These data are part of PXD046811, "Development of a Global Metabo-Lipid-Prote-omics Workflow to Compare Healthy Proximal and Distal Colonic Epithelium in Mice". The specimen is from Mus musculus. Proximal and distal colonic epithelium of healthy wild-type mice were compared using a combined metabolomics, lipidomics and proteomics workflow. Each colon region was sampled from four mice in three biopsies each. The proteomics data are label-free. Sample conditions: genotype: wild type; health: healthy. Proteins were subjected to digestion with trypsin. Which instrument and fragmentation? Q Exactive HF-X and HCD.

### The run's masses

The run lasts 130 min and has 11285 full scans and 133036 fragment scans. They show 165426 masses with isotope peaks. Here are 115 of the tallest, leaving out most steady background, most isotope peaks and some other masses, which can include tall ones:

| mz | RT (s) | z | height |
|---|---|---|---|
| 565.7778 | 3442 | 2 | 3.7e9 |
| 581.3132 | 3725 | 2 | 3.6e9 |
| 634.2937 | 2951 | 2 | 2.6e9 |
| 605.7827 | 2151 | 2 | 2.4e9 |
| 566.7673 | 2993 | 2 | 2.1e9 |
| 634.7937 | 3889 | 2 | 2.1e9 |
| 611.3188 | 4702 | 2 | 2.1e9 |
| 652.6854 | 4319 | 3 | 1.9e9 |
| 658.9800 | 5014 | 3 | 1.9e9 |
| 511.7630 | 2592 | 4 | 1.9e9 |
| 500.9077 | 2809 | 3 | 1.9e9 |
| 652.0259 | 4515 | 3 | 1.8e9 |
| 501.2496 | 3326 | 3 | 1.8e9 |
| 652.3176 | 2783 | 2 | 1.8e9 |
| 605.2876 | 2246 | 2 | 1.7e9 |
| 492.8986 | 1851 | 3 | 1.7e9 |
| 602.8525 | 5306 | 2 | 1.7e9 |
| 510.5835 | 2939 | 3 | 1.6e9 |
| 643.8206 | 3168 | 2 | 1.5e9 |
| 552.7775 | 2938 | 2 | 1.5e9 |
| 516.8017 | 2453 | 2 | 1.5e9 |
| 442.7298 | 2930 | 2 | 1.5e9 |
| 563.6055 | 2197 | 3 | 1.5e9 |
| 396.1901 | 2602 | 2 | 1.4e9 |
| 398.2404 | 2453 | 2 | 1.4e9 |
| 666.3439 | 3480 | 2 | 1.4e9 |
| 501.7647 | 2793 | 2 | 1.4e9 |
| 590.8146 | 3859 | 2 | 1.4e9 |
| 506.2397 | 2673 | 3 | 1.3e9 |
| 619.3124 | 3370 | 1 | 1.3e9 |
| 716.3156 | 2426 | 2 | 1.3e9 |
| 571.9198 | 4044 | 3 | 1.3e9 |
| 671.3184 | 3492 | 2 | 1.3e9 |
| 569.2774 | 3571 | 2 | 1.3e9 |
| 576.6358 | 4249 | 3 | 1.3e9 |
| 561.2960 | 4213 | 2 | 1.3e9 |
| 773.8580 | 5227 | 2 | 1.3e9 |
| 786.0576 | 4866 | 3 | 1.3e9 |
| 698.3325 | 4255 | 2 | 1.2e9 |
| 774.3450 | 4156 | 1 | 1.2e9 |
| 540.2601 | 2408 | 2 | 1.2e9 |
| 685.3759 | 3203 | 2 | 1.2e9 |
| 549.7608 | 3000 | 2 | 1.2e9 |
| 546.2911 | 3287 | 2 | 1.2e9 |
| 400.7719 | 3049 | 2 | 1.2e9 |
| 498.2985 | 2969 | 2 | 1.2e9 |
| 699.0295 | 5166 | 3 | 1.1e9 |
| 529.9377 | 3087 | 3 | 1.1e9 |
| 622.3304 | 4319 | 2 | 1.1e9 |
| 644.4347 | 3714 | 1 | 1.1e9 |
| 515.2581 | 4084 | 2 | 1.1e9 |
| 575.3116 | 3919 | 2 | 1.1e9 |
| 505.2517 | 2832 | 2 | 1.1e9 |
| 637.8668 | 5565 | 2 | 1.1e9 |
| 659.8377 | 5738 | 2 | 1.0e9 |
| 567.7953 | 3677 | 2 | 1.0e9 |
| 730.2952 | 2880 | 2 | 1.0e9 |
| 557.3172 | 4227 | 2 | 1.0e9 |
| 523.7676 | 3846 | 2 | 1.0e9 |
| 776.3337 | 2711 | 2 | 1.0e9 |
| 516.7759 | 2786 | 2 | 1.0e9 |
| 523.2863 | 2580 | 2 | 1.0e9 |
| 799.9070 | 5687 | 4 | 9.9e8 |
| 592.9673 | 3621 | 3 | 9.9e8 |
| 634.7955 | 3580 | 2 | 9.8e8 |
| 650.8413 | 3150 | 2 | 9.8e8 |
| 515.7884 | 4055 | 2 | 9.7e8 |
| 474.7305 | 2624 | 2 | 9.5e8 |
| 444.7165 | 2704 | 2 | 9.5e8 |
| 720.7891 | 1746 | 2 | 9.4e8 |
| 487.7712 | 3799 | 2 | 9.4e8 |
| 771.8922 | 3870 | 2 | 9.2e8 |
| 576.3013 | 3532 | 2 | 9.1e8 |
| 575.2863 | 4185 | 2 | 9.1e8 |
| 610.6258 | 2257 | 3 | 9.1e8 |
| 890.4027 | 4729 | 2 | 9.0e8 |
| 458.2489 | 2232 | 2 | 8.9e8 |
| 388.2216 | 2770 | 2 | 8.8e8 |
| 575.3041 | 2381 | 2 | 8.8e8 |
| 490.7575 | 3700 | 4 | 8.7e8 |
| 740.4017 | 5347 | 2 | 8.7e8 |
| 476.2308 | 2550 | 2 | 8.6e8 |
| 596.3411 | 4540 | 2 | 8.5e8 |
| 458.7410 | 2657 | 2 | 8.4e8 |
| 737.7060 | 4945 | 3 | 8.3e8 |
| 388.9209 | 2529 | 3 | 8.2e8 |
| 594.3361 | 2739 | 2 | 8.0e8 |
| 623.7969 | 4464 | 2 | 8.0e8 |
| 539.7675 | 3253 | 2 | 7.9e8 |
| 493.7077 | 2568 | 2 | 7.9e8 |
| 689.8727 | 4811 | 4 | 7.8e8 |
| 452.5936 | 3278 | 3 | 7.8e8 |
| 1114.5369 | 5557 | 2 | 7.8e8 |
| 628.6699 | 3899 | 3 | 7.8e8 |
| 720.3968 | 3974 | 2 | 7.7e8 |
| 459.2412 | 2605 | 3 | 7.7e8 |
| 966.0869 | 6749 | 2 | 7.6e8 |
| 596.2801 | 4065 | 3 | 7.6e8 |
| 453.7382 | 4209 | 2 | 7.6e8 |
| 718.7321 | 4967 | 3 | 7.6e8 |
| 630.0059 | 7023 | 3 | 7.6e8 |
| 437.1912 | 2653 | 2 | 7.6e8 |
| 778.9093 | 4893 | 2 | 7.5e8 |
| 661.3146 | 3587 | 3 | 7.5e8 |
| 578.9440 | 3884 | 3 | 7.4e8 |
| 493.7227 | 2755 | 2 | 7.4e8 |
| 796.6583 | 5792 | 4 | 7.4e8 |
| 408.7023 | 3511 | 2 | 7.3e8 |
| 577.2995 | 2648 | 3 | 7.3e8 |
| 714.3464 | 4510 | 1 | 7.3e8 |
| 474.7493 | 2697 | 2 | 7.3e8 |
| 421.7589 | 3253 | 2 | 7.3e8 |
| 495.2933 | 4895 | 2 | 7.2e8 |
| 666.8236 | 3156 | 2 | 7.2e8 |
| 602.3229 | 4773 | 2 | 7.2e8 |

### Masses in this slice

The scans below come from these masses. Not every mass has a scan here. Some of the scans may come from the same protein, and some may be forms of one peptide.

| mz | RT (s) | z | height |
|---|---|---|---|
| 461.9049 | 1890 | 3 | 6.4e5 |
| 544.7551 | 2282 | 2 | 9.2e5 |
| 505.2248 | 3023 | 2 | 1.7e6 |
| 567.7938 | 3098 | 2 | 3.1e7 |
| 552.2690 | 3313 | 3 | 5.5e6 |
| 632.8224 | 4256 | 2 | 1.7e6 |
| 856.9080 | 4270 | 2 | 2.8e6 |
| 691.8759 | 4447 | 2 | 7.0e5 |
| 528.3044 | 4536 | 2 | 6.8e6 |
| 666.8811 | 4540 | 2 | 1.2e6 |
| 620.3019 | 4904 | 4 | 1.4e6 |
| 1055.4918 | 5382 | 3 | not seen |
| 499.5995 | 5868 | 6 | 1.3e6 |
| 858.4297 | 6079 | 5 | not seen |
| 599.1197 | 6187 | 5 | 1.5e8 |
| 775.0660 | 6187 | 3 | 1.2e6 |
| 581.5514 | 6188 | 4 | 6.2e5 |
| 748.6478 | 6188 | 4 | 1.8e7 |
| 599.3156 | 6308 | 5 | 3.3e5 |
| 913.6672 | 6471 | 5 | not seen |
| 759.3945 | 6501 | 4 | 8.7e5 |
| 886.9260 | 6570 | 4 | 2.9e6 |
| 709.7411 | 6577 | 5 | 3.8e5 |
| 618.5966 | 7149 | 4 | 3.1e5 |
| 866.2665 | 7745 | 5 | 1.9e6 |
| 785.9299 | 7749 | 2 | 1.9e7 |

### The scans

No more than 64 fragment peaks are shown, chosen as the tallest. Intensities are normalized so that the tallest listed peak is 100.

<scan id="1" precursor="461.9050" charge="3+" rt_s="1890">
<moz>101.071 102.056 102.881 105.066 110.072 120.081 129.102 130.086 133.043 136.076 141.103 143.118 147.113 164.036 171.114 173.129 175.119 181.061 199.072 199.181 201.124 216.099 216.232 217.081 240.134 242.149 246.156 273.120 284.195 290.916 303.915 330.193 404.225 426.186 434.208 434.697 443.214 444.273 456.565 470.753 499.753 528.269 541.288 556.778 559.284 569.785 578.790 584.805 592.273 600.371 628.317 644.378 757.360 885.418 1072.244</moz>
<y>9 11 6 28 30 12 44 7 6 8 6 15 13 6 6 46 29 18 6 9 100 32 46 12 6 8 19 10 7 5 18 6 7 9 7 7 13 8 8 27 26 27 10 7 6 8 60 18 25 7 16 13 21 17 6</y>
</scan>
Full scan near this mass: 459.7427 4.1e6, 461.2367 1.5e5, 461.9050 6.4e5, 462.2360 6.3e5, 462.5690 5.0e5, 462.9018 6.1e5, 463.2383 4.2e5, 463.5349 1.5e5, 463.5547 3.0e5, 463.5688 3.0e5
Assigned peaks: 175.119 y1 | 404.225 y3 | 541.288 y4 | 628.317 y5 | 757.360 y6 | 885.418 y7 | 443.214 y7++ | 499.753 y8++ | 584.805 y10++ | 216.099 b2 | 273.120 b3 | 434.208 y7-H2O++ | 434.697 y7-NH3++ | 199.072 b2-NH3 | 284.195 int. GII | 101.071 immonium Q | 102.056 immonium E | 110.072 immonium H
Leading candidate: SQGIIQESHTQR
Reliability: high
Not ruled out: none in contention

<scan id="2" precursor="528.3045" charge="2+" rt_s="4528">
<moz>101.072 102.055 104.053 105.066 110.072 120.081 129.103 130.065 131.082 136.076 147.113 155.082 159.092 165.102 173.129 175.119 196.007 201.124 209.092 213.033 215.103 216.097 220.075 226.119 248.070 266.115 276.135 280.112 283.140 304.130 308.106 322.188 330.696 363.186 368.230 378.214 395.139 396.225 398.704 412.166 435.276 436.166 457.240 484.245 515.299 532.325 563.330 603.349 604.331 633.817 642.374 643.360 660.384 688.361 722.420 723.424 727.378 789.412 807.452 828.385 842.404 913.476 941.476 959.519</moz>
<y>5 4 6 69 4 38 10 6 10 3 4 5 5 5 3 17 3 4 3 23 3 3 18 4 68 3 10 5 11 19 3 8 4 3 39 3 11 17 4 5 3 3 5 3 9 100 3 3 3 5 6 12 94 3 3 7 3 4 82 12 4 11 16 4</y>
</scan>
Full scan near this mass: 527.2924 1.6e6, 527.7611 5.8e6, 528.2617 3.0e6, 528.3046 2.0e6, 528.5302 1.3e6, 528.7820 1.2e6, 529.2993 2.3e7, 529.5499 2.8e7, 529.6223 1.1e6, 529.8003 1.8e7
Assigned peaks: 175.119 y1 | 660.384 y5 | 330.696 y5++ | 283.140 b3 | 396.225 b4 | 642.374 y5-H2O | 643.360 y5-NH3 | 266.115 b3-NH3 | 378.214 b4-H2O | 368.230 a4 | 102.055 immonium E
Leading candidate: NAPLEIRSR
Reliability: medium
Not ruled out: none in contention
Apparently also in the isolation window: SC[Carbamidomethyl]FQPLFR, 2+, precursor 527.76. Ions: 248.070 b2 | 322.188 y2 | 395.139 b3 | 435.276 y3 | 532.325 y4 | 807.452 y6

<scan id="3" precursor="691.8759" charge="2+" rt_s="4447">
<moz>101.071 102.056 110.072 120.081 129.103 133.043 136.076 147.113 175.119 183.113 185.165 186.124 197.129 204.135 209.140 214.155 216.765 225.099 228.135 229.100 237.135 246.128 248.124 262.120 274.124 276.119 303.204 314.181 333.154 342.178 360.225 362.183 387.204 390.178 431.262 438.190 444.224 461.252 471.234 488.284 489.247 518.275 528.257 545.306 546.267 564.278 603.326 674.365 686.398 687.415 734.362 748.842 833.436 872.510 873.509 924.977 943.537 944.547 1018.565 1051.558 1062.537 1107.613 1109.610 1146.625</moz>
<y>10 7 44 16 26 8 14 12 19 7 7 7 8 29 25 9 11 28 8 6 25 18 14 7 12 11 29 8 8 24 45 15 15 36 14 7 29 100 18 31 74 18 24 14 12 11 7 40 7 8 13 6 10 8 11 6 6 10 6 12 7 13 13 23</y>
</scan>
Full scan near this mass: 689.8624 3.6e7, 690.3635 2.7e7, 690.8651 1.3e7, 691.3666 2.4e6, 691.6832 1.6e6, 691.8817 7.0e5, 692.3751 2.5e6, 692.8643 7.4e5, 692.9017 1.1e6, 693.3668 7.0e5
Assigned peaks: 175.119 y1 | 1018.565 y8 | 1146.625 y9 | 237.135 b2 | 674.365 b6-H2O | 209.140 a2 | 101.071 immonium Q | 110.072 immonium H | 120.081 immonium F
Leading candidate: HVQDIVFQLQR
Reliability: fairly high
Not ruled out: none in contention

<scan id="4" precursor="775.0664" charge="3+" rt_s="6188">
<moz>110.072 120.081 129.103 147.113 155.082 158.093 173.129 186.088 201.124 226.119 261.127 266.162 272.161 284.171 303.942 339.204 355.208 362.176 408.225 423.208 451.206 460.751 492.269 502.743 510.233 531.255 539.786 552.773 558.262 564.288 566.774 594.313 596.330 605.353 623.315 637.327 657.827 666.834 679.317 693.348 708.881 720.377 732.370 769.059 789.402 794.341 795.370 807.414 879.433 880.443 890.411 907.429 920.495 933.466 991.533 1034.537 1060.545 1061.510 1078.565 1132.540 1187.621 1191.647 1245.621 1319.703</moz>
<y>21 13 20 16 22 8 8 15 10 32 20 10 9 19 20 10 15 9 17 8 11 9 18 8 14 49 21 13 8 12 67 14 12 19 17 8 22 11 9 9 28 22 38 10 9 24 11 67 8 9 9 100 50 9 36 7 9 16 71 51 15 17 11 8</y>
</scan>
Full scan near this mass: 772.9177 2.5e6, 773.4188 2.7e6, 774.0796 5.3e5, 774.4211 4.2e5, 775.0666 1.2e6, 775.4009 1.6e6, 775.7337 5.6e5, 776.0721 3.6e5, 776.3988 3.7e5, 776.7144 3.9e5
Assigned peaks: 147.113 y1 | 284.171 y2 | 355.208 y3 | 492.269 y4 | 605.353 y5 | 720.377 y6 | 807.414 y7 | 920.495 y8 | 460.751 y8++ | 991.533 y9 | 1078.565 y10 | 539.786 y10++ | 1191.647 y11 | 596.330 y11++ | 1319.703 y13 | 708.881 y14++ | 880.443 y17++ | 186.088 b2 | 451.206 b5 | 564.288 b6 | 679.317 b7 | 794.341 b8 | 907.429 b9 | 502.743 b10++ | 1061.510 b11 | 531.255 b11++ | 1132.540 b12 | 566.774 b12++ | 1245.621 b13 | 623.315 b13++ | 666.834 b14++ | 129.103 y1-H2O | 266.162 y2-H2O | 789.402 y7-H2O | 1060.545 y10-H2O | 890.411 b9-NH3 | 558.262 b12-NH3++ | 657.827 b14-H2O++ | 693.348 b15-H2O++ | 158.093 a2 | 423.208 a5 | 879.433 a9 | 769.059 parent-H2O+++ | 155.082 int. PG | 173.129 int. LS-CO | 201.124 int. LS | 226.119 int. PGA | 272.161 int. ALS | 339.204 int. LPGA | 110.072 immonium H
Leading candidate: NAAGHLDDLPGALSALSDLHAHK
Reliability: high
Not ruled out: none in contention

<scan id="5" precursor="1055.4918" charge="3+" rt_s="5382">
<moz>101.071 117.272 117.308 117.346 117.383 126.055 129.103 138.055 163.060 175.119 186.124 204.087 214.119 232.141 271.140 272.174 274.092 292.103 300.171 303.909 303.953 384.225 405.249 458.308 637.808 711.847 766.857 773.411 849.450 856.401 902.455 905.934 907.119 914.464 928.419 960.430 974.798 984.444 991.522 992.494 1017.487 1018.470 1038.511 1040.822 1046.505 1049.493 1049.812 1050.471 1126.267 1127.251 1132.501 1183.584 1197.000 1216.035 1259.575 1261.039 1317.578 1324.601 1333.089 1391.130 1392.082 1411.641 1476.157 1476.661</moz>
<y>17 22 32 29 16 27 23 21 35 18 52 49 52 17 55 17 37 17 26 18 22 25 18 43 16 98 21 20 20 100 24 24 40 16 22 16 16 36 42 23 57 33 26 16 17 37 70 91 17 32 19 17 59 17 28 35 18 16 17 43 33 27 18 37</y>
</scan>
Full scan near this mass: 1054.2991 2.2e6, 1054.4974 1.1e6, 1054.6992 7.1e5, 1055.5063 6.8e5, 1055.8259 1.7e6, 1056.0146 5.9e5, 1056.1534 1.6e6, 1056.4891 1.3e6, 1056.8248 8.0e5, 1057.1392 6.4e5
Assigned peaks: 175.119 y1 | 232.141 y2 | 458.308 y4 | 773.411 y7 | 902.455 y8 | 1017.487 y9 | 637.808 y11++ | 766.857 y13++ | 960.430 y16++ | 1197.000 y20++ | 1261.039 y21++ | 1317.578 y22++ | 1391.130 y23++ | 1476.157 y25++ | 984.444 y25+++ | 214.119 b2 | 271.140 b3 | 384.225 b4 | 186.124 a2 | 1049.493 parent-H2O+++ | 1049.812 parent-NH3+++ | 1476.661 y25++ M+1
Leading candidate: NVGIFLKNEDDEEEEEEKDEAEDLLGR
Reliability: fairly high
Not ruled out: none in contention

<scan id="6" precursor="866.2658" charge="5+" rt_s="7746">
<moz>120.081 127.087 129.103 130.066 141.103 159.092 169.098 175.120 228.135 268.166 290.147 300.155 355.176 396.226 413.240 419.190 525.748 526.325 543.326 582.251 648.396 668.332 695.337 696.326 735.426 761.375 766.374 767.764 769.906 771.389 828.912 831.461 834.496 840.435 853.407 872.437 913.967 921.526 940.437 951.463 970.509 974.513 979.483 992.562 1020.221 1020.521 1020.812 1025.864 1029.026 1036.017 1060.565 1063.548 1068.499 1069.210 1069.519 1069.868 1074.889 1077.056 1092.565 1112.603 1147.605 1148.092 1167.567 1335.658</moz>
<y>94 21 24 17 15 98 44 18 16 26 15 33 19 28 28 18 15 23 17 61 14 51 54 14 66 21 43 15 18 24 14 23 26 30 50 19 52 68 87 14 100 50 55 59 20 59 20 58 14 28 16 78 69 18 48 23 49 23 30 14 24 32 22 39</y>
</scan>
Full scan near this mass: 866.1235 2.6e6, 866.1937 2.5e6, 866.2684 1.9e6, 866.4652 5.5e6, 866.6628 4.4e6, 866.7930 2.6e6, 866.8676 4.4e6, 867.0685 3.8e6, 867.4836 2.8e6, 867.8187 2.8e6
Assigned peaks: 648.396 y6 | 735.426 y7 | 834.496 y8 | 921.526 y9 | 992.562 y10 | 1025.864 b28+++ | 1074.889 b29+++ | 159.092 y3-H2O++ | 129.103 a1 | 268.166 int. PAV | 120.081 immonium F
Leading candidate: [Carbamyl]-LLSHC[Carbamidomethyl]LLVTLASHHPADFTPAVHASLDKFLASVSTVLTSK
Reliability: very low
Not ruled out: LLSHC[Carbamidomethyl]LLVTLASHHPADFTPAVHASLDK[Carbamyl]FLASVSTVLTSK (very low); LLSHC[Carbamidomethyl]LLVTLASHHPADFTPAVHASLDK[Carbamyl]FIASVSTVLTSK (very low)

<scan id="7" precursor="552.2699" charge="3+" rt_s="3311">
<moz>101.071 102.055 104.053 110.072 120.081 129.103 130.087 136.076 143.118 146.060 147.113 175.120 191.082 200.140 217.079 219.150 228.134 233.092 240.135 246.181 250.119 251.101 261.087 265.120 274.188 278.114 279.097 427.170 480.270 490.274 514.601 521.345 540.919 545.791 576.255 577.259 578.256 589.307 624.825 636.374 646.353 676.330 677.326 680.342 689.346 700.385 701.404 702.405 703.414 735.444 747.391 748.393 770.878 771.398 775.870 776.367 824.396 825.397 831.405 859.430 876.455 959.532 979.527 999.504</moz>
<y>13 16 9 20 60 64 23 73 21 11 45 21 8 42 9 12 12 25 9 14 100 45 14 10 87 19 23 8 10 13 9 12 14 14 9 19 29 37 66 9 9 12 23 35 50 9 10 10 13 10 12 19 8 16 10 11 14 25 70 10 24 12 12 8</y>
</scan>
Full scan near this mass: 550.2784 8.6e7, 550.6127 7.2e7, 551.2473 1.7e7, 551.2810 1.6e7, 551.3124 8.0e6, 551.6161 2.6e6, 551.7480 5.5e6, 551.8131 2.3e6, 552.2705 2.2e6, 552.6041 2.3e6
Assigned peaks: 147.113 y1 | 246.181 y2 | 521.345 y4 | 636.374 y5 | 735.444 y6 | 959.532 y8 | 480.270 y8++ | 545.791 y9++ | 589.307 y10++ | 624.825 y11++ | 689.346 y12++ | 770.878 y13++ | 278.114 b2 | 129.103 y1-H2O | 130.087 y1-NH3 | 680.342 y12-H2O++ | 261.087 b2-NH3 | 250.119 a2 | 102.055 immonium E | 104.053 immonium M | 110.072 immonium H | 120.081 immonium F | 136.076 immonium Y
Leading candidate: NYEASMSHVDKFVK
Reliability: high
Not ruled out: none in contention

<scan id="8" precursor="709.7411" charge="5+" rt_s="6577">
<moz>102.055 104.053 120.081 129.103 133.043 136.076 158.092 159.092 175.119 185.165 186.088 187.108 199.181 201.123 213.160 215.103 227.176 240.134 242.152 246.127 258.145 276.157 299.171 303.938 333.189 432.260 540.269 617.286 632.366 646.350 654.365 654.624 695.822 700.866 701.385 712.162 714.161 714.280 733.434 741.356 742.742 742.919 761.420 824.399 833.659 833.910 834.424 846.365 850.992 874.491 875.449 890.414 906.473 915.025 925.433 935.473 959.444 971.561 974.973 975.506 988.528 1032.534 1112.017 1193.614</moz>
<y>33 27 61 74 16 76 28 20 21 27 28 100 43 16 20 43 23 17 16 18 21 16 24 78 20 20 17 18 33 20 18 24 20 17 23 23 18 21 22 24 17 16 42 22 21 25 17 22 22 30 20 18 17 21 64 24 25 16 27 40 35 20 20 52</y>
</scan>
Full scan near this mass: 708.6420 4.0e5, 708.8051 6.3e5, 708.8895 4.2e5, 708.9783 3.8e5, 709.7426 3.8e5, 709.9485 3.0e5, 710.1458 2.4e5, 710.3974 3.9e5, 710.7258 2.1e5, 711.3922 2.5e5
Assigned peaks: 276.157 y2 | 646.350 y5 | 695.822 y13++ | 824.399 y15++ | 925.433 y17++ | 617.286 y17+++ | 974.973 y18++ | 741.356 y20+++ | 215.103 b2 | 540.269 b9++ | 129.103 y1-H2O | 258.145 y2-H2O | 187.108 a2 | 102.055 immonium E | 104.053 immonium M | 133.043 immonium C(cam)
Leading candidate: DVMQNHLLQMLC[Carbamidomethyl]LVAMEKPATTGSDDVRDEK
Reliability: fairly high
Not ruled out: none in contention

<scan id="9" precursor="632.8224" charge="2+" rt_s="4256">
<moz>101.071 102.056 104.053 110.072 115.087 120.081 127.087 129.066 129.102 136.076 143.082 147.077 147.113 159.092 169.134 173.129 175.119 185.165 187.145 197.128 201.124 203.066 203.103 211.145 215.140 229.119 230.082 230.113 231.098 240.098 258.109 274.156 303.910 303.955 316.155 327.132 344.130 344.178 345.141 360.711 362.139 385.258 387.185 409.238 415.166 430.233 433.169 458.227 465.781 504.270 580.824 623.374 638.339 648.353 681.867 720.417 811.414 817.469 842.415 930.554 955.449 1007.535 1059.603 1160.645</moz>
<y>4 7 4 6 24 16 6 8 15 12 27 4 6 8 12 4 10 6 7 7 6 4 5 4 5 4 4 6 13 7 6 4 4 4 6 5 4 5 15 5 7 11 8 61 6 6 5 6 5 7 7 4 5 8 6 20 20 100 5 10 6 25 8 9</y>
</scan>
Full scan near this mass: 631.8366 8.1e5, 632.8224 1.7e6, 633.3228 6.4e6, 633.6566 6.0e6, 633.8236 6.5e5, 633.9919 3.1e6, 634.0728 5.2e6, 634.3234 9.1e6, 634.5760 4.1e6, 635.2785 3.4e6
Assigned peaks: 175.119 y1 | 648.353 y6 | 811.414 y7 | 1007.535 y9 | 504.270 y9++ | 258.109 b2 | 240.098 b2-H2O | 102.056 a1 | 230.113 a2 | 101.071 immonium Q | 104.053 immonium M | 136.076 immonium Y
Leading candidate: EQPVYAMTGLR
Reliability: fairly high
Not ruled out: none in contention

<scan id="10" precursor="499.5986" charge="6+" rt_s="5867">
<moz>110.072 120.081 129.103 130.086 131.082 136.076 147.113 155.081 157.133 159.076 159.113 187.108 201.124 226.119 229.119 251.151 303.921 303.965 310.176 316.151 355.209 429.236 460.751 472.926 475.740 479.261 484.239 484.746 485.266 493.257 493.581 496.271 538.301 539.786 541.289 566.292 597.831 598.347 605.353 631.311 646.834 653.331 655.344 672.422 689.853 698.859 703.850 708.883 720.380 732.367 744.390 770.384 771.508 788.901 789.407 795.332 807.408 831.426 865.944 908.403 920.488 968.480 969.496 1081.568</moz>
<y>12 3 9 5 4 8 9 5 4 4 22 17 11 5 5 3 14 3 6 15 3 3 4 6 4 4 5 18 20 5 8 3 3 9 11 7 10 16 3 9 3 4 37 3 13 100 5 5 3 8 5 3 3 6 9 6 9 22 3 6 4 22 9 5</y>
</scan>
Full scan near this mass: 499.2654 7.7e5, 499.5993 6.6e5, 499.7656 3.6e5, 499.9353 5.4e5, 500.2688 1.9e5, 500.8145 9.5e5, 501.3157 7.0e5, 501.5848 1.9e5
Against scan 4, the neutral mass is about 669.37 Da heavier. The peaks in common include scan 4's y3, y5, y6, y7, y8, y8++, y10++ and y14++. Shifted by that mass, divided by the ion's charge: scan 4's b11++ to 865.944 (b18++ here).
Assigned peaks: 147.113 y1 | 355.209 y3 | 605.353 y5 | 720.380 y6 | 807.408 y7 | 920.488 y8 | 460.751 y8++ | 496.271 y9++ | 539.786 y10++ | 708.883 y14++ | 472.926 y14+++ | 485.266 b5 | 732.367 b15++ | 788.901 b16++ | 865.944 b18++ | 129.103 y1-H2O | 130.086 y1-NH3 | 789.407 y7-H2O | 226.119 int. PGA | 316.151 int. LSD | 429.236 int. LSDL | 110.072 immonium H
Leading candidate: KVADALAN[Deamidated]AAGHLDDLPGALSALSDLHAHK
Reliability: medium
Not ruled out: none in contention

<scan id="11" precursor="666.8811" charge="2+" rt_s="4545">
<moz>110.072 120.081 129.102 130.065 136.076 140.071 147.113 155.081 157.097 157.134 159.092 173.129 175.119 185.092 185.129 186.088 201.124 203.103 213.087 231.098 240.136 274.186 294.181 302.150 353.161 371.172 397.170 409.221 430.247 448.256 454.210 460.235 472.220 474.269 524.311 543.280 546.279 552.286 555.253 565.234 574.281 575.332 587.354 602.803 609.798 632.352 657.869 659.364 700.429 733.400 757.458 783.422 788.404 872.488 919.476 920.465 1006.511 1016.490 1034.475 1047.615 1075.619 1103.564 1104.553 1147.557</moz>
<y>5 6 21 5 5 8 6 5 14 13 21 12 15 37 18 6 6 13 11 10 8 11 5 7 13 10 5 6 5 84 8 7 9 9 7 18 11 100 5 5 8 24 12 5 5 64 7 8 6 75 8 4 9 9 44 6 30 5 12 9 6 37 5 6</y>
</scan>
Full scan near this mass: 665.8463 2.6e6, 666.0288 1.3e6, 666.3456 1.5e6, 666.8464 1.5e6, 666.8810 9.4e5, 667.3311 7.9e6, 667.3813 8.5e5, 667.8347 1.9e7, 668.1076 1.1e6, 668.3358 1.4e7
Assigned peaks: 147.113 y1 | 1075.619 y9 | 129.102 y1-H2O | 240.136 b2-H2O | 657.869 parent-H2O++ | 120.081 immonium F
Leading candidate: EKALQFLEQVK
Reliability: low
Not ruled out: none in contention
Apparently also in the isolation window: ETPSWTGPGFVR, 2+, precursor 667.33. Ions: 175.119 y1 | 231.098 b2 | 274.186 y2 | 575.332 y5 | 632.352 y6 | 733.400 y7 | 919.476 y8 | 1006.511 y9 | 1103.564 y10

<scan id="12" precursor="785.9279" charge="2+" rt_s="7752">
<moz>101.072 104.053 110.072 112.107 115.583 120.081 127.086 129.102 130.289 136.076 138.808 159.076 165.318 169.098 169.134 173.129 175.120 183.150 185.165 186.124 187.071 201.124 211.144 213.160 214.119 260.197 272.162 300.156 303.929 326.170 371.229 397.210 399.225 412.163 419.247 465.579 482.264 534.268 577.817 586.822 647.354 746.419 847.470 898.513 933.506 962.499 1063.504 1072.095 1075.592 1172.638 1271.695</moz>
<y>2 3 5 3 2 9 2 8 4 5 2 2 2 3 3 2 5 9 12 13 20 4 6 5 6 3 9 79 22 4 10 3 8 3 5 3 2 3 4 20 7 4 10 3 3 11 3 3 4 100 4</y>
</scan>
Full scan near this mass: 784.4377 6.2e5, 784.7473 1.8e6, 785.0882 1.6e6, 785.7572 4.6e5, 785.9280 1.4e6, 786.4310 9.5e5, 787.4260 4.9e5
Assigned peaks: 175.120 y1 | 419.247 y3 | 534.268 y4 | 647.354 y5 | 746.419 y6 | 847.470 y7 | 962.499 y8 | 1075.592 y9 | 1172.638 y10 | 586.822 y10++ | 1271.695 y11 | 187.071 b2 | 300.156 b3 | 399.225 b4 | 577.817 y10-H2O++ | 159.076 a2 | 272.162 a3 | 371.229 a4 | 173.129 int. TV-CO | 183.150 int. PL-CO | 185.165 int. LV-CO | 201.124 int. TV | 211.144 int. PL | 213.160 int. LV | 326.170 int. PLD | 104.053 immonium M
Leading candidate: GELVPLDTVLDMLR
Reliability: high
Not ruled out: none in contention

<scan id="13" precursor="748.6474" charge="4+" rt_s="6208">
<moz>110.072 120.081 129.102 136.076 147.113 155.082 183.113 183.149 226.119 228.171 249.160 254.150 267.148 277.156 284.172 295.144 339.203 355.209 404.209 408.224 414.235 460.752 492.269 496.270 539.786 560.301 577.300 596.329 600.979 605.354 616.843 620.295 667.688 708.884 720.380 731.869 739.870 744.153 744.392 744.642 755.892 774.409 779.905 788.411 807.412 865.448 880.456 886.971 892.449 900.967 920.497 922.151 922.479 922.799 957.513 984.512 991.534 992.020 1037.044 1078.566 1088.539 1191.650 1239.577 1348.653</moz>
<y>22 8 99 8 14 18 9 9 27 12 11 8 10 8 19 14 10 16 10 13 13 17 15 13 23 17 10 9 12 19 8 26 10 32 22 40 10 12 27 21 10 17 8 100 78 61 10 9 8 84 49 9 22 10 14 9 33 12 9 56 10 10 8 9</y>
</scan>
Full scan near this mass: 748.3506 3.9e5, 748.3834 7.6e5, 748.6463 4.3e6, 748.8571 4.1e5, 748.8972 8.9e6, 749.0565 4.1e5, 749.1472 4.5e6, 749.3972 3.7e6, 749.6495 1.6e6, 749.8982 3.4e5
Against scan 4, this peptide measures about 668.38 Da heavier. The two peak together, so the shorter may have broken off the longer in the ion source. Recurring here: that scan's y8++, y9, y10, y10++, y11, y11++, y14++ and y17++. Moved by the same mass, divided by the ion's charge: that scan's b11++ to 865.448 (b18++ here), b12++ to 900.967 (b19++ here), b13++ to 957.513 (b20++ here).
Assigned peaks: 147.113 y1 | 284.172 y2 | 355.209 y3 | 492.269 y4 | 605.354 y5 | 720.380 y6 | 807.412 y7 | 404.209 y7++ | 920.497 y8 | 460.752 y8++ | 991.534 y9 | 496.270 y9++ | 1078.566 y10 | 539.786 y10++ | 1191.650 y11 | 596.329 y11++ | 708.884 y14++ | 880.456 y17++ | 228.171 b2 | 414.235 b4 | 560.301 b12++ | 616.843 b13++ | 731.869 b15++ | 788.411 b16++ | 865.448 b18++ | 577.300 b18+++ | 900.967 b19++ | 600.979 b19+++ | 957.513 b20++ | 667.688 b21+++ | 129.102 y1-H2O | 267.148 y2-NH3 | 779.905 b16-NH3++ | 892.449 b19-NH3++ | 992.020 b21-H2O++ | 744.392 parent-NH3++++ | 155.082 int. PG | 226.119 int. PGA | 339.203 int. LPGA | 110.072 immonium H | 744.642 parent-NH3++++ M+1
Leading candidate: KVADALANAAGHLDDLPGALSALSDLHAHK
Reliability: high
Not ruled out: none in contention

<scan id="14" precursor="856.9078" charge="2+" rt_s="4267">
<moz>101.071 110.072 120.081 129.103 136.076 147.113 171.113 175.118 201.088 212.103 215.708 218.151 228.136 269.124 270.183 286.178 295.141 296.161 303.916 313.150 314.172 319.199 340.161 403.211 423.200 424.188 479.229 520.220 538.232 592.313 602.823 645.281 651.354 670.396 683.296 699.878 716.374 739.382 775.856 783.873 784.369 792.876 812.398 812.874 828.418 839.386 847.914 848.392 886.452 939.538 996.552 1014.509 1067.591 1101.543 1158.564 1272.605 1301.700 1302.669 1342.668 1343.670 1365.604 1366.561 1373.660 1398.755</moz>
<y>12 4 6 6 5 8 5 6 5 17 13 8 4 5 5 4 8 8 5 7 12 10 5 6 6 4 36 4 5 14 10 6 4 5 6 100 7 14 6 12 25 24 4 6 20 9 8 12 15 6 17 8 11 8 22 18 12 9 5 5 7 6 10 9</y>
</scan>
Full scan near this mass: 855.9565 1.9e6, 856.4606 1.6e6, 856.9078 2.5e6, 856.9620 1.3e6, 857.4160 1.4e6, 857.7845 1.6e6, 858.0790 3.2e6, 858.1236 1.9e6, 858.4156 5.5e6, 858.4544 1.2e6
Assigned peaks: 147.113 y1 | 218.151 y2 | 319.199 y3 | 479.229 y4 | 592.313 y5 | 739.382 y6 | 886.452 y7 | 1014.509 y8 | 1101.543 y9 | 1158.564 y10 | 1272.605 y11 | 1373.660 y12 | 792.876 y14++ | 340.161 b4 | 129.103 y1-H2O | 783.873 y14-H2O++ | 784.369 y14-NH3++ | 812.874 y15-NH3++ | 423.200 b5-H2O | 424.188 b5-NH3 | 538.232 b6-NH3 | 101.071 a2 | 848.392 parent-NH3++ | 212.103 int. PN | 269.124 int. GPN | 295.141 int. PNT-H2O | 313.150 int. PNT | 120.081 immonium F
Leading candidate: AGPNTNGSQFFIC[Carbamidomethyl]TAK
Reliability: high
Not ruled out: none in contention

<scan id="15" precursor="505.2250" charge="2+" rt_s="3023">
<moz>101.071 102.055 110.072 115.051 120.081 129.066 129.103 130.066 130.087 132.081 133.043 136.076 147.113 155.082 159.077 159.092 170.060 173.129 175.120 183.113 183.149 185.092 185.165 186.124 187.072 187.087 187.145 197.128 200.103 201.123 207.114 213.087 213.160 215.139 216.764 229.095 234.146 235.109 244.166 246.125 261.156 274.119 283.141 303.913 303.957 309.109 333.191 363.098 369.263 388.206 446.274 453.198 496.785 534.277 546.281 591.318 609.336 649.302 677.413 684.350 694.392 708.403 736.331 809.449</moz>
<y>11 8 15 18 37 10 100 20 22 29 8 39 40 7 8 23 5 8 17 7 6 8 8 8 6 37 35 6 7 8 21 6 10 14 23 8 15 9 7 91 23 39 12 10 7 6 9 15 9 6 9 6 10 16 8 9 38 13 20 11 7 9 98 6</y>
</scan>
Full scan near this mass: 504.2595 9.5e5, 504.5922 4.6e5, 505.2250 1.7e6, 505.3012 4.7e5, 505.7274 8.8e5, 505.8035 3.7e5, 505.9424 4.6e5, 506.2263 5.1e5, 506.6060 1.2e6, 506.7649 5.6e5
Assigned peaks: 147.113 y1 | 261.156 y2 | 534.277 y4 | 649.302 y5 | 736.331 y6 | 274.119 b2 | 129.103 y1-H2O | 130.087 y1-NH3 | 453.198 y7-NH3++ | 246.125 a2 | 363.098 int. SDC[Carbamidomethyl] | 133.043 immonium C(cam) | 159.092 immonium W
Leading candidate: SWSDC[Carbamidomethyl]LNK
Reliability: high
Not ruled out: none in contention

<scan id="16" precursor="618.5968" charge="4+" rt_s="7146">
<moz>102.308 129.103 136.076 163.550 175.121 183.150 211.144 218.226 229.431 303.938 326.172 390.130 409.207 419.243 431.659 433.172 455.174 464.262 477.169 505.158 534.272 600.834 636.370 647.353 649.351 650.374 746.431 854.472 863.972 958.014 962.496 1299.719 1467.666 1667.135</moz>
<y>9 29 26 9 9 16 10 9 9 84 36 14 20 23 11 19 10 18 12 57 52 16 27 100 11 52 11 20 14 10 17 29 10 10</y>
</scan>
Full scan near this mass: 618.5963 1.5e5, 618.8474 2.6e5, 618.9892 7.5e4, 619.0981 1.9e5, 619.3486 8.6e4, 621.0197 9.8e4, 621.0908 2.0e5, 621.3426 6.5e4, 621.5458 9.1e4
Against scan 12, this peptide measures about 900.52 Da heavier. Recurring here: scan 12's y1, y3, y4, y5, y6 and y8. Shifted by that mass: scan 12's b4 to 1299.719 (b12 here).
Assigned peaks: 175.121 y1 | 419.243 y3 | 534.272 y4 | 647.353 y5 | 746.431 y6 | 962.496 y8 | 600.834 b11++ | 1299.719 b12 | 650.374 b12++ | 854.472 b16-H2O++ | 183.150 int. PL-CO | 211.144 int. PL | 326.172 int. PLD
Leading candidate: KLSAIMEKGELVPLDTVLDMLR
Reliability: fairly high
Not ruled out: none in contention

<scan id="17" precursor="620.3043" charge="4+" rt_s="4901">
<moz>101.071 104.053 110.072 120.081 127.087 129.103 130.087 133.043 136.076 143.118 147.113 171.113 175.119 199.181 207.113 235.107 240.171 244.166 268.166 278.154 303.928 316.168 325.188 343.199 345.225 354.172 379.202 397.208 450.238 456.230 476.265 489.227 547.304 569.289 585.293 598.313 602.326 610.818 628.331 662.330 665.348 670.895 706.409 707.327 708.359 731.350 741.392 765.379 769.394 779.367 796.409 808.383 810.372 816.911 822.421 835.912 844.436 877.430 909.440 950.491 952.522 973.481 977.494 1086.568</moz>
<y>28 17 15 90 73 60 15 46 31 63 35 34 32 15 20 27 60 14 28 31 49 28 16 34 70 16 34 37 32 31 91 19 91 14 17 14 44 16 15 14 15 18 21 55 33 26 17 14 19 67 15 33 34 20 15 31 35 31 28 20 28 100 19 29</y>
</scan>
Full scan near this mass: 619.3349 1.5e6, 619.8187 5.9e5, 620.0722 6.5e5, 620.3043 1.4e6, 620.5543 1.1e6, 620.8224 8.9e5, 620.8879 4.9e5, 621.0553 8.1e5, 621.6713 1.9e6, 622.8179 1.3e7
Assigned peaks: 175.119 y1 | 345.225 y3 | 476.265 y4 | 547.304 y5 | 707.327 y6 | 354.172 y6++ | 808.383 y7 | 235.107 b2 | 877.430 b8 | 779.367 b14++ | 835.912 b15++ | 316.168 b3-H2O | 207.113 a2 | 343.199 int. GAIT | 104.053 immonium M | 110.072 immonium H | 120.081 immonium F | 133.043 immonium C(cam)
Leading candidate: FSVVSDKNHMHFGAITC[Carbamidomethyl]AMGIR
Reliability: fairly high
Not ruled out: none in contention

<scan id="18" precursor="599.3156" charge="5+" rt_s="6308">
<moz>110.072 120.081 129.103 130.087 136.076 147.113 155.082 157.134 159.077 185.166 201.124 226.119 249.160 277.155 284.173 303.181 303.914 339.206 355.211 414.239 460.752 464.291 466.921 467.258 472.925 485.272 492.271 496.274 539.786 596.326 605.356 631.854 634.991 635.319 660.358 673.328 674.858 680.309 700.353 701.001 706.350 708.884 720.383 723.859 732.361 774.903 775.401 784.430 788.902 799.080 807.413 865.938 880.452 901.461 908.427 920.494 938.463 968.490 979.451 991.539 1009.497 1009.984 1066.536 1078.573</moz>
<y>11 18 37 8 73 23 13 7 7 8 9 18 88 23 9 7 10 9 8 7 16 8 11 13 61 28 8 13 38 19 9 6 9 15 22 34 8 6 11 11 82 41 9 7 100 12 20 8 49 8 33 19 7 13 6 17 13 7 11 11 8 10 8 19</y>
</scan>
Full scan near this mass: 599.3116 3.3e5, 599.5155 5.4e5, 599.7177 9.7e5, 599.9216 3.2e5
Assigned peaks: 147.113 y1 | 284.173 y2 | 355.211 y3 | 492.271 y4 | 605.356 y5 | 303.181 y5++ | 720.383 y6 | 807.413 y7 | 920.494 y8 | 460.752 y8++ | 991.539 y9 | 496.274 y9++ | 1078.573 y10 | 539.786 y10++ | 596.326 y11++ | 631.854 y12++ | 660.358 y13++ | 708.884 y14++ | 472.925 y14+++ | 880.452 y17++ | 775.401 y23+++ | 799.080 y24+++ | 414.239 b4 | 485.272 b5 | 784.430 b8 | 674.858 b14++ | 732.361 b15++ | 788.902 b16++ | 865.938 b18++ | 901.461 b19++ | 129.103 y1-H2O | 130.087 y1-NH3 | 467.258 b5-H2O | 723.859 b15-NH3++ | 155.082 int. PG | 159.077 int. SA | 201.124 int. LS | 226.119 int. PGA | 339.206 int. LPGA | 110.072 immonium H
Leading candidate: KVADALAS[Formyl]AAGHLDDLPGALSALSDLHAHK
Reliability: medium
Not ruled out: none in contention

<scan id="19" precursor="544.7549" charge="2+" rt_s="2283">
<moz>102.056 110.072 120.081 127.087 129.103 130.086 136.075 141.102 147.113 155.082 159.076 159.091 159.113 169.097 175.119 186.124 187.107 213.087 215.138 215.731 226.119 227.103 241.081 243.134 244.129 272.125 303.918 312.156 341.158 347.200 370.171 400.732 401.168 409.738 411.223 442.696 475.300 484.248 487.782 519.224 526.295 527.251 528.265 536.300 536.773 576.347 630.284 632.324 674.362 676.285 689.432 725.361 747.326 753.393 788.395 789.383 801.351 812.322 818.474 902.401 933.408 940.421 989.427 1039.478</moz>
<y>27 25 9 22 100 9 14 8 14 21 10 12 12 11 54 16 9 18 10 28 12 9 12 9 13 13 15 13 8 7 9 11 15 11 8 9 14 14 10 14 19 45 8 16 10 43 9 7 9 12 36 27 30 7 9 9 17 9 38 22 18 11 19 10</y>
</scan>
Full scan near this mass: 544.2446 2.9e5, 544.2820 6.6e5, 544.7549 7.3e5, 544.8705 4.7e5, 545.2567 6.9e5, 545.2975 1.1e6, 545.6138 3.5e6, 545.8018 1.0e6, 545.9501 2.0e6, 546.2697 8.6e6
Assigned peaks: 175.119 y1 | 630.284 y4 | 801.351 y6 | 902.401 y7 | 989.427 y8 | 187.107 b2 | 442.696 y7-H2O++ | 169.097 b2-H2O | 159.113 a2 | 102.056 immonium E | 136.075 immonium Y
Leading candidate: VSTGNYEYR
Reliability: high
Not ruled out: none in contention

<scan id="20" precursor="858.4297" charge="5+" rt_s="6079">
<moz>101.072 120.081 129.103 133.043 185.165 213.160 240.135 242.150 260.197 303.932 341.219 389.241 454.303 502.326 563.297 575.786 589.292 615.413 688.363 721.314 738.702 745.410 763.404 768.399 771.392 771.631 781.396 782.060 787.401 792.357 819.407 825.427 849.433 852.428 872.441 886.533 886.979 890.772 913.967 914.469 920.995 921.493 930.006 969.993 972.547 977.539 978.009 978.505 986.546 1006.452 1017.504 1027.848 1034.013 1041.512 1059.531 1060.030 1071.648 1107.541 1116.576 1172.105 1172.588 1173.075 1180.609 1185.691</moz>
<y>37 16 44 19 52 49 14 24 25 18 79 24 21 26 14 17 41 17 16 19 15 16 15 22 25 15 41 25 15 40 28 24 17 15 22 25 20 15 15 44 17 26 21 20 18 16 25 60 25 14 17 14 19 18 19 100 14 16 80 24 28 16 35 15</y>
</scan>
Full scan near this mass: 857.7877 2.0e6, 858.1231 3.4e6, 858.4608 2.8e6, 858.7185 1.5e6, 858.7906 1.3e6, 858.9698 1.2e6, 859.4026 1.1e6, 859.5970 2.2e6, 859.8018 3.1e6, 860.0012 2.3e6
Assigned peaks: 986.546 y9 | 1027.848 y27+++ | 563.297 b6 | 763.404 b8 | 575.786 b12++ | 129.103 y1-H2O | 745.410 b8-H2O | 101.072 immonium Q | 120.081 immonium F | 133.043 immonium C(cam)
Leading candidate: HTGPGILSMANAGPNTNGSQFFIC[Carbamidomethyl]TAKTEWLDGKHVVFGK
Reliability: low
Not ruled out: none in contention
Apparently also in the isolation window: IVVHMAHALKPGEFGLASIC[Carbamidomethyl]NGGGGASALLIEKL, 4+, precursor 858.47. Ions: 213.160 b2 | 260.197 y2 | 389.241 y3 | 502.326 y4 | 615.413 y5 | 972.547 b9 | 1071.648 y11 | 1185.691 y13

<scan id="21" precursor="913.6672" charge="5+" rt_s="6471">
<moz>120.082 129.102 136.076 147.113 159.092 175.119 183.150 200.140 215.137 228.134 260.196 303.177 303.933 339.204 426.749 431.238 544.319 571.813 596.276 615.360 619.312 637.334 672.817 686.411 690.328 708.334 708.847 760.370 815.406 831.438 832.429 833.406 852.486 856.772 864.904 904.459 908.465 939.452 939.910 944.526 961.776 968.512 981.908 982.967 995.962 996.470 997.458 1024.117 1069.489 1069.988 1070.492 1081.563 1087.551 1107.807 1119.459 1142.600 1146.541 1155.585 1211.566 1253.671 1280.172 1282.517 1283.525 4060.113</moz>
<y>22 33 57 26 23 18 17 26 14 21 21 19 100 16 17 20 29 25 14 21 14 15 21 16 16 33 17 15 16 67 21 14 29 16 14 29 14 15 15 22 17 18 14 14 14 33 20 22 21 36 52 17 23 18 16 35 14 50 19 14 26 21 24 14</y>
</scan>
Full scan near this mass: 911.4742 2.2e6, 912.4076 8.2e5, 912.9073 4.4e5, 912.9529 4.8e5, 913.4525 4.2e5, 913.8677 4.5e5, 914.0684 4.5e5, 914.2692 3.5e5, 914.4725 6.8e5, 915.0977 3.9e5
Assigned peaks: 175.119 y1 | 303.177 y2 | 431.238 y3 | 544.319 y4 | 615.360 y5 | 831.438 y7 | 944.526 y8 | 1142.600 y10 | 571.813 y10++ | 637.334 b6 | 672.817 b12++ | 708.334 b13++ | 815.406 b15++ | 619.312 b6-H2O | 904.459 b9-H2O | 120.082 immonium F | 136.076 immonium Y
Leading candidate: LAHVSEPSTC[Carbamidomethyl]VYALTFETPLVC[Carbamidomethyl]HPHSLLVYPTLSEALQQR
Reliability: fairly high
Not ruled out: none in contention

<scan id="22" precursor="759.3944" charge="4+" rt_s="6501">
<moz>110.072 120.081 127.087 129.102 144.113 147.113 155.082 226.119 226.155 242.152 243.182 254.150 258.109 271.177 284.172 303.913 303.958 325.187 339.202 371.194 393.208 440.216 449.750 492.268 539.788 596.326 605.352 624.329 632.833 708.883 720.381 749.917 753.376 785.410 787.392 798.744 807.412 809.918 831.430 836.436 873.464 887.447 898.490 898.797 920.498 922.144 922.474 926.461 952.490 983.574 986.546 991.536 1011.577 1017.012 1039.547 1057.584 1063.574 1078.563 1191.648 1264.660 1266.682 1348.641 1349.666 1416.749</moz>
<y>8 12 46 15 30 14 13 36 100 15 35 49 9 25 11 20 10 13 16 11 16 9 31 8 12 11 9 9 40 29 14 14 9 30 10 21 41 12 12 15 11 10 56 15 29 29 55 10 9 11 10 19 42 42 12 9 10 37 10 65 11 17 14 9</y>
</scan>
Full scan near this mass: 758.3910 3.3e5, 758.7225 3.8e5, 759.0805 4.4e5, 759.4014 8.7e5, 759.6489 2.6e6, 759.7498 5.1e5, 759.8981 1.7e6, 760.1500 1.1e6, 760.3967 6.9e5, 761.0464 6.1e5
Against scan 13, the neutral mass is about 42.99 Da heavier. Recurring here: that scan's y7, y8, y9, y10, y10++, y11, y11++ and y14++. Shifted by that mass, divided by the ion's charge: scan 13's b15++ to 753.376, b16++ to 809.918, b19++ to 922.474.
Assigned peaks: 147.113 y1 | 284.172 y2 | 492.268 y4 | 605.352 y5 | 720.381 y6 | 807.412 y7 | 920.498 y8 | 991.536 y9 | 1078.563 y10 | 539.788 y10++ | 1191.648 y11 | 596.326 y11++ | 1416.749 y14 | 708.883 y14++ | 798.744 y24+++ | 836.436 y25+++ | 922.144 y28+++ | 271.177 b2 | 753.376 b15++ | 809.918 b16++ | 922.474 b19++ | 129.102 y1-H2O | 254.150 b2-NH3 | 127.087 b2-H2O++ | 325.187 b3-NH3 | 440.216 b4-NH3 | 624.329 b6-NH3 | 144.113 a1 | 243.182 a2 | 155.082 int. PG | 226.119 int. PGA | 242.152 int. GAL | 258.109 int. ADA | 339.202 int. LPGA | 371.194 int. ADAL | 110.072 immonium H
Leading candidate: [Carbamyl]-KVADALANAAGHLDDLPGALSALSDLHAHK
Reliability: low
Not ruled out: K[Carbamyl]VADALANAAGHLDDLPGALSALSDLHAHK (very low)
The site of the modification is ambiguous.

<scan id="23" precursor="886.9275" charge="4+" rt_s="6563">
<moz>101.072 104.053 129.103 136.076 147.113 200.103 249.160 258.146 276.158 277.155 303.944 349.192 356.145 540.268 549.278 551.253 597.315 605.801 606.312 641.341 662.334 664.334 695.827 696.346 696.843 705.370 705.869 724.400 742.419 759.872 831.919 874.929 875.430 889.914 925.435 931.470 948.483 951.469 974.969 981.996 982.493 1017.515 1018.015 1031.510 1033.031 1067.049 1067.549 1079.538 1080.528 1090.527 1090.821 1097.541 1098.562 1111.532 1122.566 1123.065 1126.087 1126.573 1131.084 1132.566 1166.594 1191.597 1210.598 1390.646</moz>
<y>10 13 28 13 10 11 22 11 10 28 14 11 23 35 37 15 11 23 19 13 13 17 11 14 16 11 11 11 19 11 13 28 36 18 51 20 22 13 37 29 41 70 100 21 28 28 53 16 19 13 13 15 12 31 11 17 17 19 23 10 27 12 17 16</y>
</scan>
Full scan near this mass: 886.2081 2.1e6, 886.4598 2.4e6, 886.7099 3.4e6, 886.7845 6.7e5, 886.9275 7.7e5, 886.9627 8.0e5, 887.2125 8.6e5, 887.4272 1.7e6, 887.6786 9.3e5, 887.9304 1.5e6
The same neutral mass as scan 8, in a different charge state and at about the same time. Shared peaks include scan 8's b9++, y2, y13++, y17++ and y18++.
Assigned peaks: 147.113 y1 | 276.158 y2 | 1390.646 y13 | 695.827 y13++ | 759.872 y14++ | 889.914 y16++ | 925.435 y17++ | 974.969 y18++ | 1031.510 y19++ | 1111.532 y20++ | 951.469 b8 | 1079.538 b9 | 540.268 b9++ | 662.334 b11++ | 1126.573 b19++ | 1090.527 b29+++ | 129.103 y1-H2O | 258.146 y2-H2O | 874.929 b15-H2O++ | 875.430 b15-NH3++ | 101.072 immonium Q | 104.053 immonium M
Leading candidate: DVMQNHLLQMLC[Carbamidomethyl]LVAMEKPATTGSDDVRDEK
Reliability: fairly high
Not ruled out: none in contention
Apparently also in the isolation window: QSKPVTTPEEIAQVATISANGDKDIGNIISDAMK, 4+, precursor 886.21. Ions: 349.192 y3 | 551.253 y5 | 664.334 y6 | 948.483 y9

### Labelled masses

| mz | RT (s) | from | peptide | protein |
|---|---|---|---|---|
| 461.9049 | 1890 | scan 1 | SQGIIQESHTQR | Syne1 |
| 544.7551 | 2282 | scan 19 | VSTGNYEYR | Pick1 |
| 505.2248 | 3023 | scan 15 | SWSDC[Carbamidomethyl]LNK | Supt16h |
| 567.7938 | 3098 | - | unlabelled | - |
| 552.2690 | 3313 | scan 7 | NYEASMSHVDKFVK | Inpp5a |
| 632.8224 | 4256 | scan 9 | EQPVYAMTGLR | Agk |
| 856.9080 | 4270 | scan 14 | AGPNTNGSQFFIC[Carbamidomethyl]TAK | Ppia |
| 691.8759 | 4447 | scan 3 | HVQDIVFQLQR | Pick1 |
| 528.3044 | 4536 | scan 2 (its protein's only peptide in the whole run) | NAPLEIRSR (uncertain) | Oit3, if the peptide is right (rests on one peptide) |
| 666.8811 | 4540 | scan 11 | EKALQFLEQVK (uncertain) | Cct6a, if the peptide is right |
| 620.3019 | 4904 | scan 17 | FSVVSDKNHMHFGAITC[Carbamidomethyl]AMGIR | Supt16h |
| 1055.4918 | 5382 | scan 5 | NVGIFLKNEDDEEEEEEKDEAEDLLGR | Supt16h |
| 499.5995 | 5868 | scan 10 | KVADALAN[Deamidated]AAGHLDDLPGALSALSDLHAHK (uncertain) | a variant or close relative of Hba, if the peptide is right |
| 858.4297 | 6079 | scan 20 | HTGPGILSMANAGPNTNGSQFFIC[Carbamidomethyl]TAKTEWLDGKHVVFGK (uncertain) | Ppia, if the peptide is right |
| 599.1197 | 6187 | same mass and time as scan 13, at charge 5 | KVADALANAAGHLDDLPGALSALSDLHAHK | a variant or close relative of Hba |
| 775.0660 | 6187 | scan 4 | NAAGHLDDLPGALSALSDLHAHK | a variant or close relative of Hba |
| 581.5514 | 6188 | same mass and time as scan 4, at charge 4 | NAAGHLDDLPGALSALSDLHAHK | a variant or close relative of Hba |
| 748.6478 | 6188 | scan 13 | KVADALANAAGHLDDLPGALSALSDLHAHK | a variant or close relative of Hba |
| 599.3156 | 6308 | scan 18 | KVADALAS[Formyl]AAGHLDDLPGALSALSDLHAHK (uncertain) | Hba (or a close relative), if the peptide is right |
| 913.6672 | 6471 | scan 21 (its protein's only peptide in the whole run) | LAHVSEPSTC[Carbamidomethyl]VYALTFETPLVC[Carbamidomethyl]HPHSLLVYPTLSEALQQR | Gnptg (rests on one peptide) |
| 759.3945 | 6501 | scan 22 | [Carbamyl]-KVADALANAAGHLDDLPGALSALSDLHAHK (site uncertain) | a variant or close relative of Hba |
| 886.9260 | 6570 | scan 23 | DVMQNHLLQMLC[Carbamidomethyl]LVAMEKPATTGSDDVRDEK | G6pdx |
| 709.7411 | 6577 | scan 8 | DVMQNHLLQMLC[Carbamidomethyl]LVAMEKPATTGSDDVRDEK | G6pdx |
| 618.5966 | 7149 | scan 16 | KLSAIMEKGELVPLDTVLDMLR | Ak1 |
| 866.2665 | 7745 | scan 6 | [Carbamyl]-LLSHC[Carbamidomethyl]LLVTLASHHPADFTPAVHASLDKFLASVSTVLTSK (only a guess) | Hba (or a close relative), if the peptide is right |
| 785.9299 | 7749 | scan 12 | GELVPLDTVLDMLR | Ak1 |

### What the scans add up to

- Scans 3 and 19: 2 peptides of PRKCA-binding protein (Pick1, Q62083). These scans cover residues 287-295 and 326-336 of its 416 residues.
- Scans 4, 13 and 22: 2 peptides of Hemoglobin subunit alpha (Hba, P01942) or of its close relatives. Scans 6, 10 and 18 may belong here too.
- Scans 5, 15 and 17: 3 peptides of FACT complex subunit SPT16 (Supt16h, Q920B9). These scans cover residues 149-156, 257-278 and 427-453 of its 1047 residues.
- Scans 12 and 16: 2 peptides of Adenylate kinase isoenzyme 1 (Ak1, Q9R0Y5). These scans cover residues 56-77 of its 194 residues.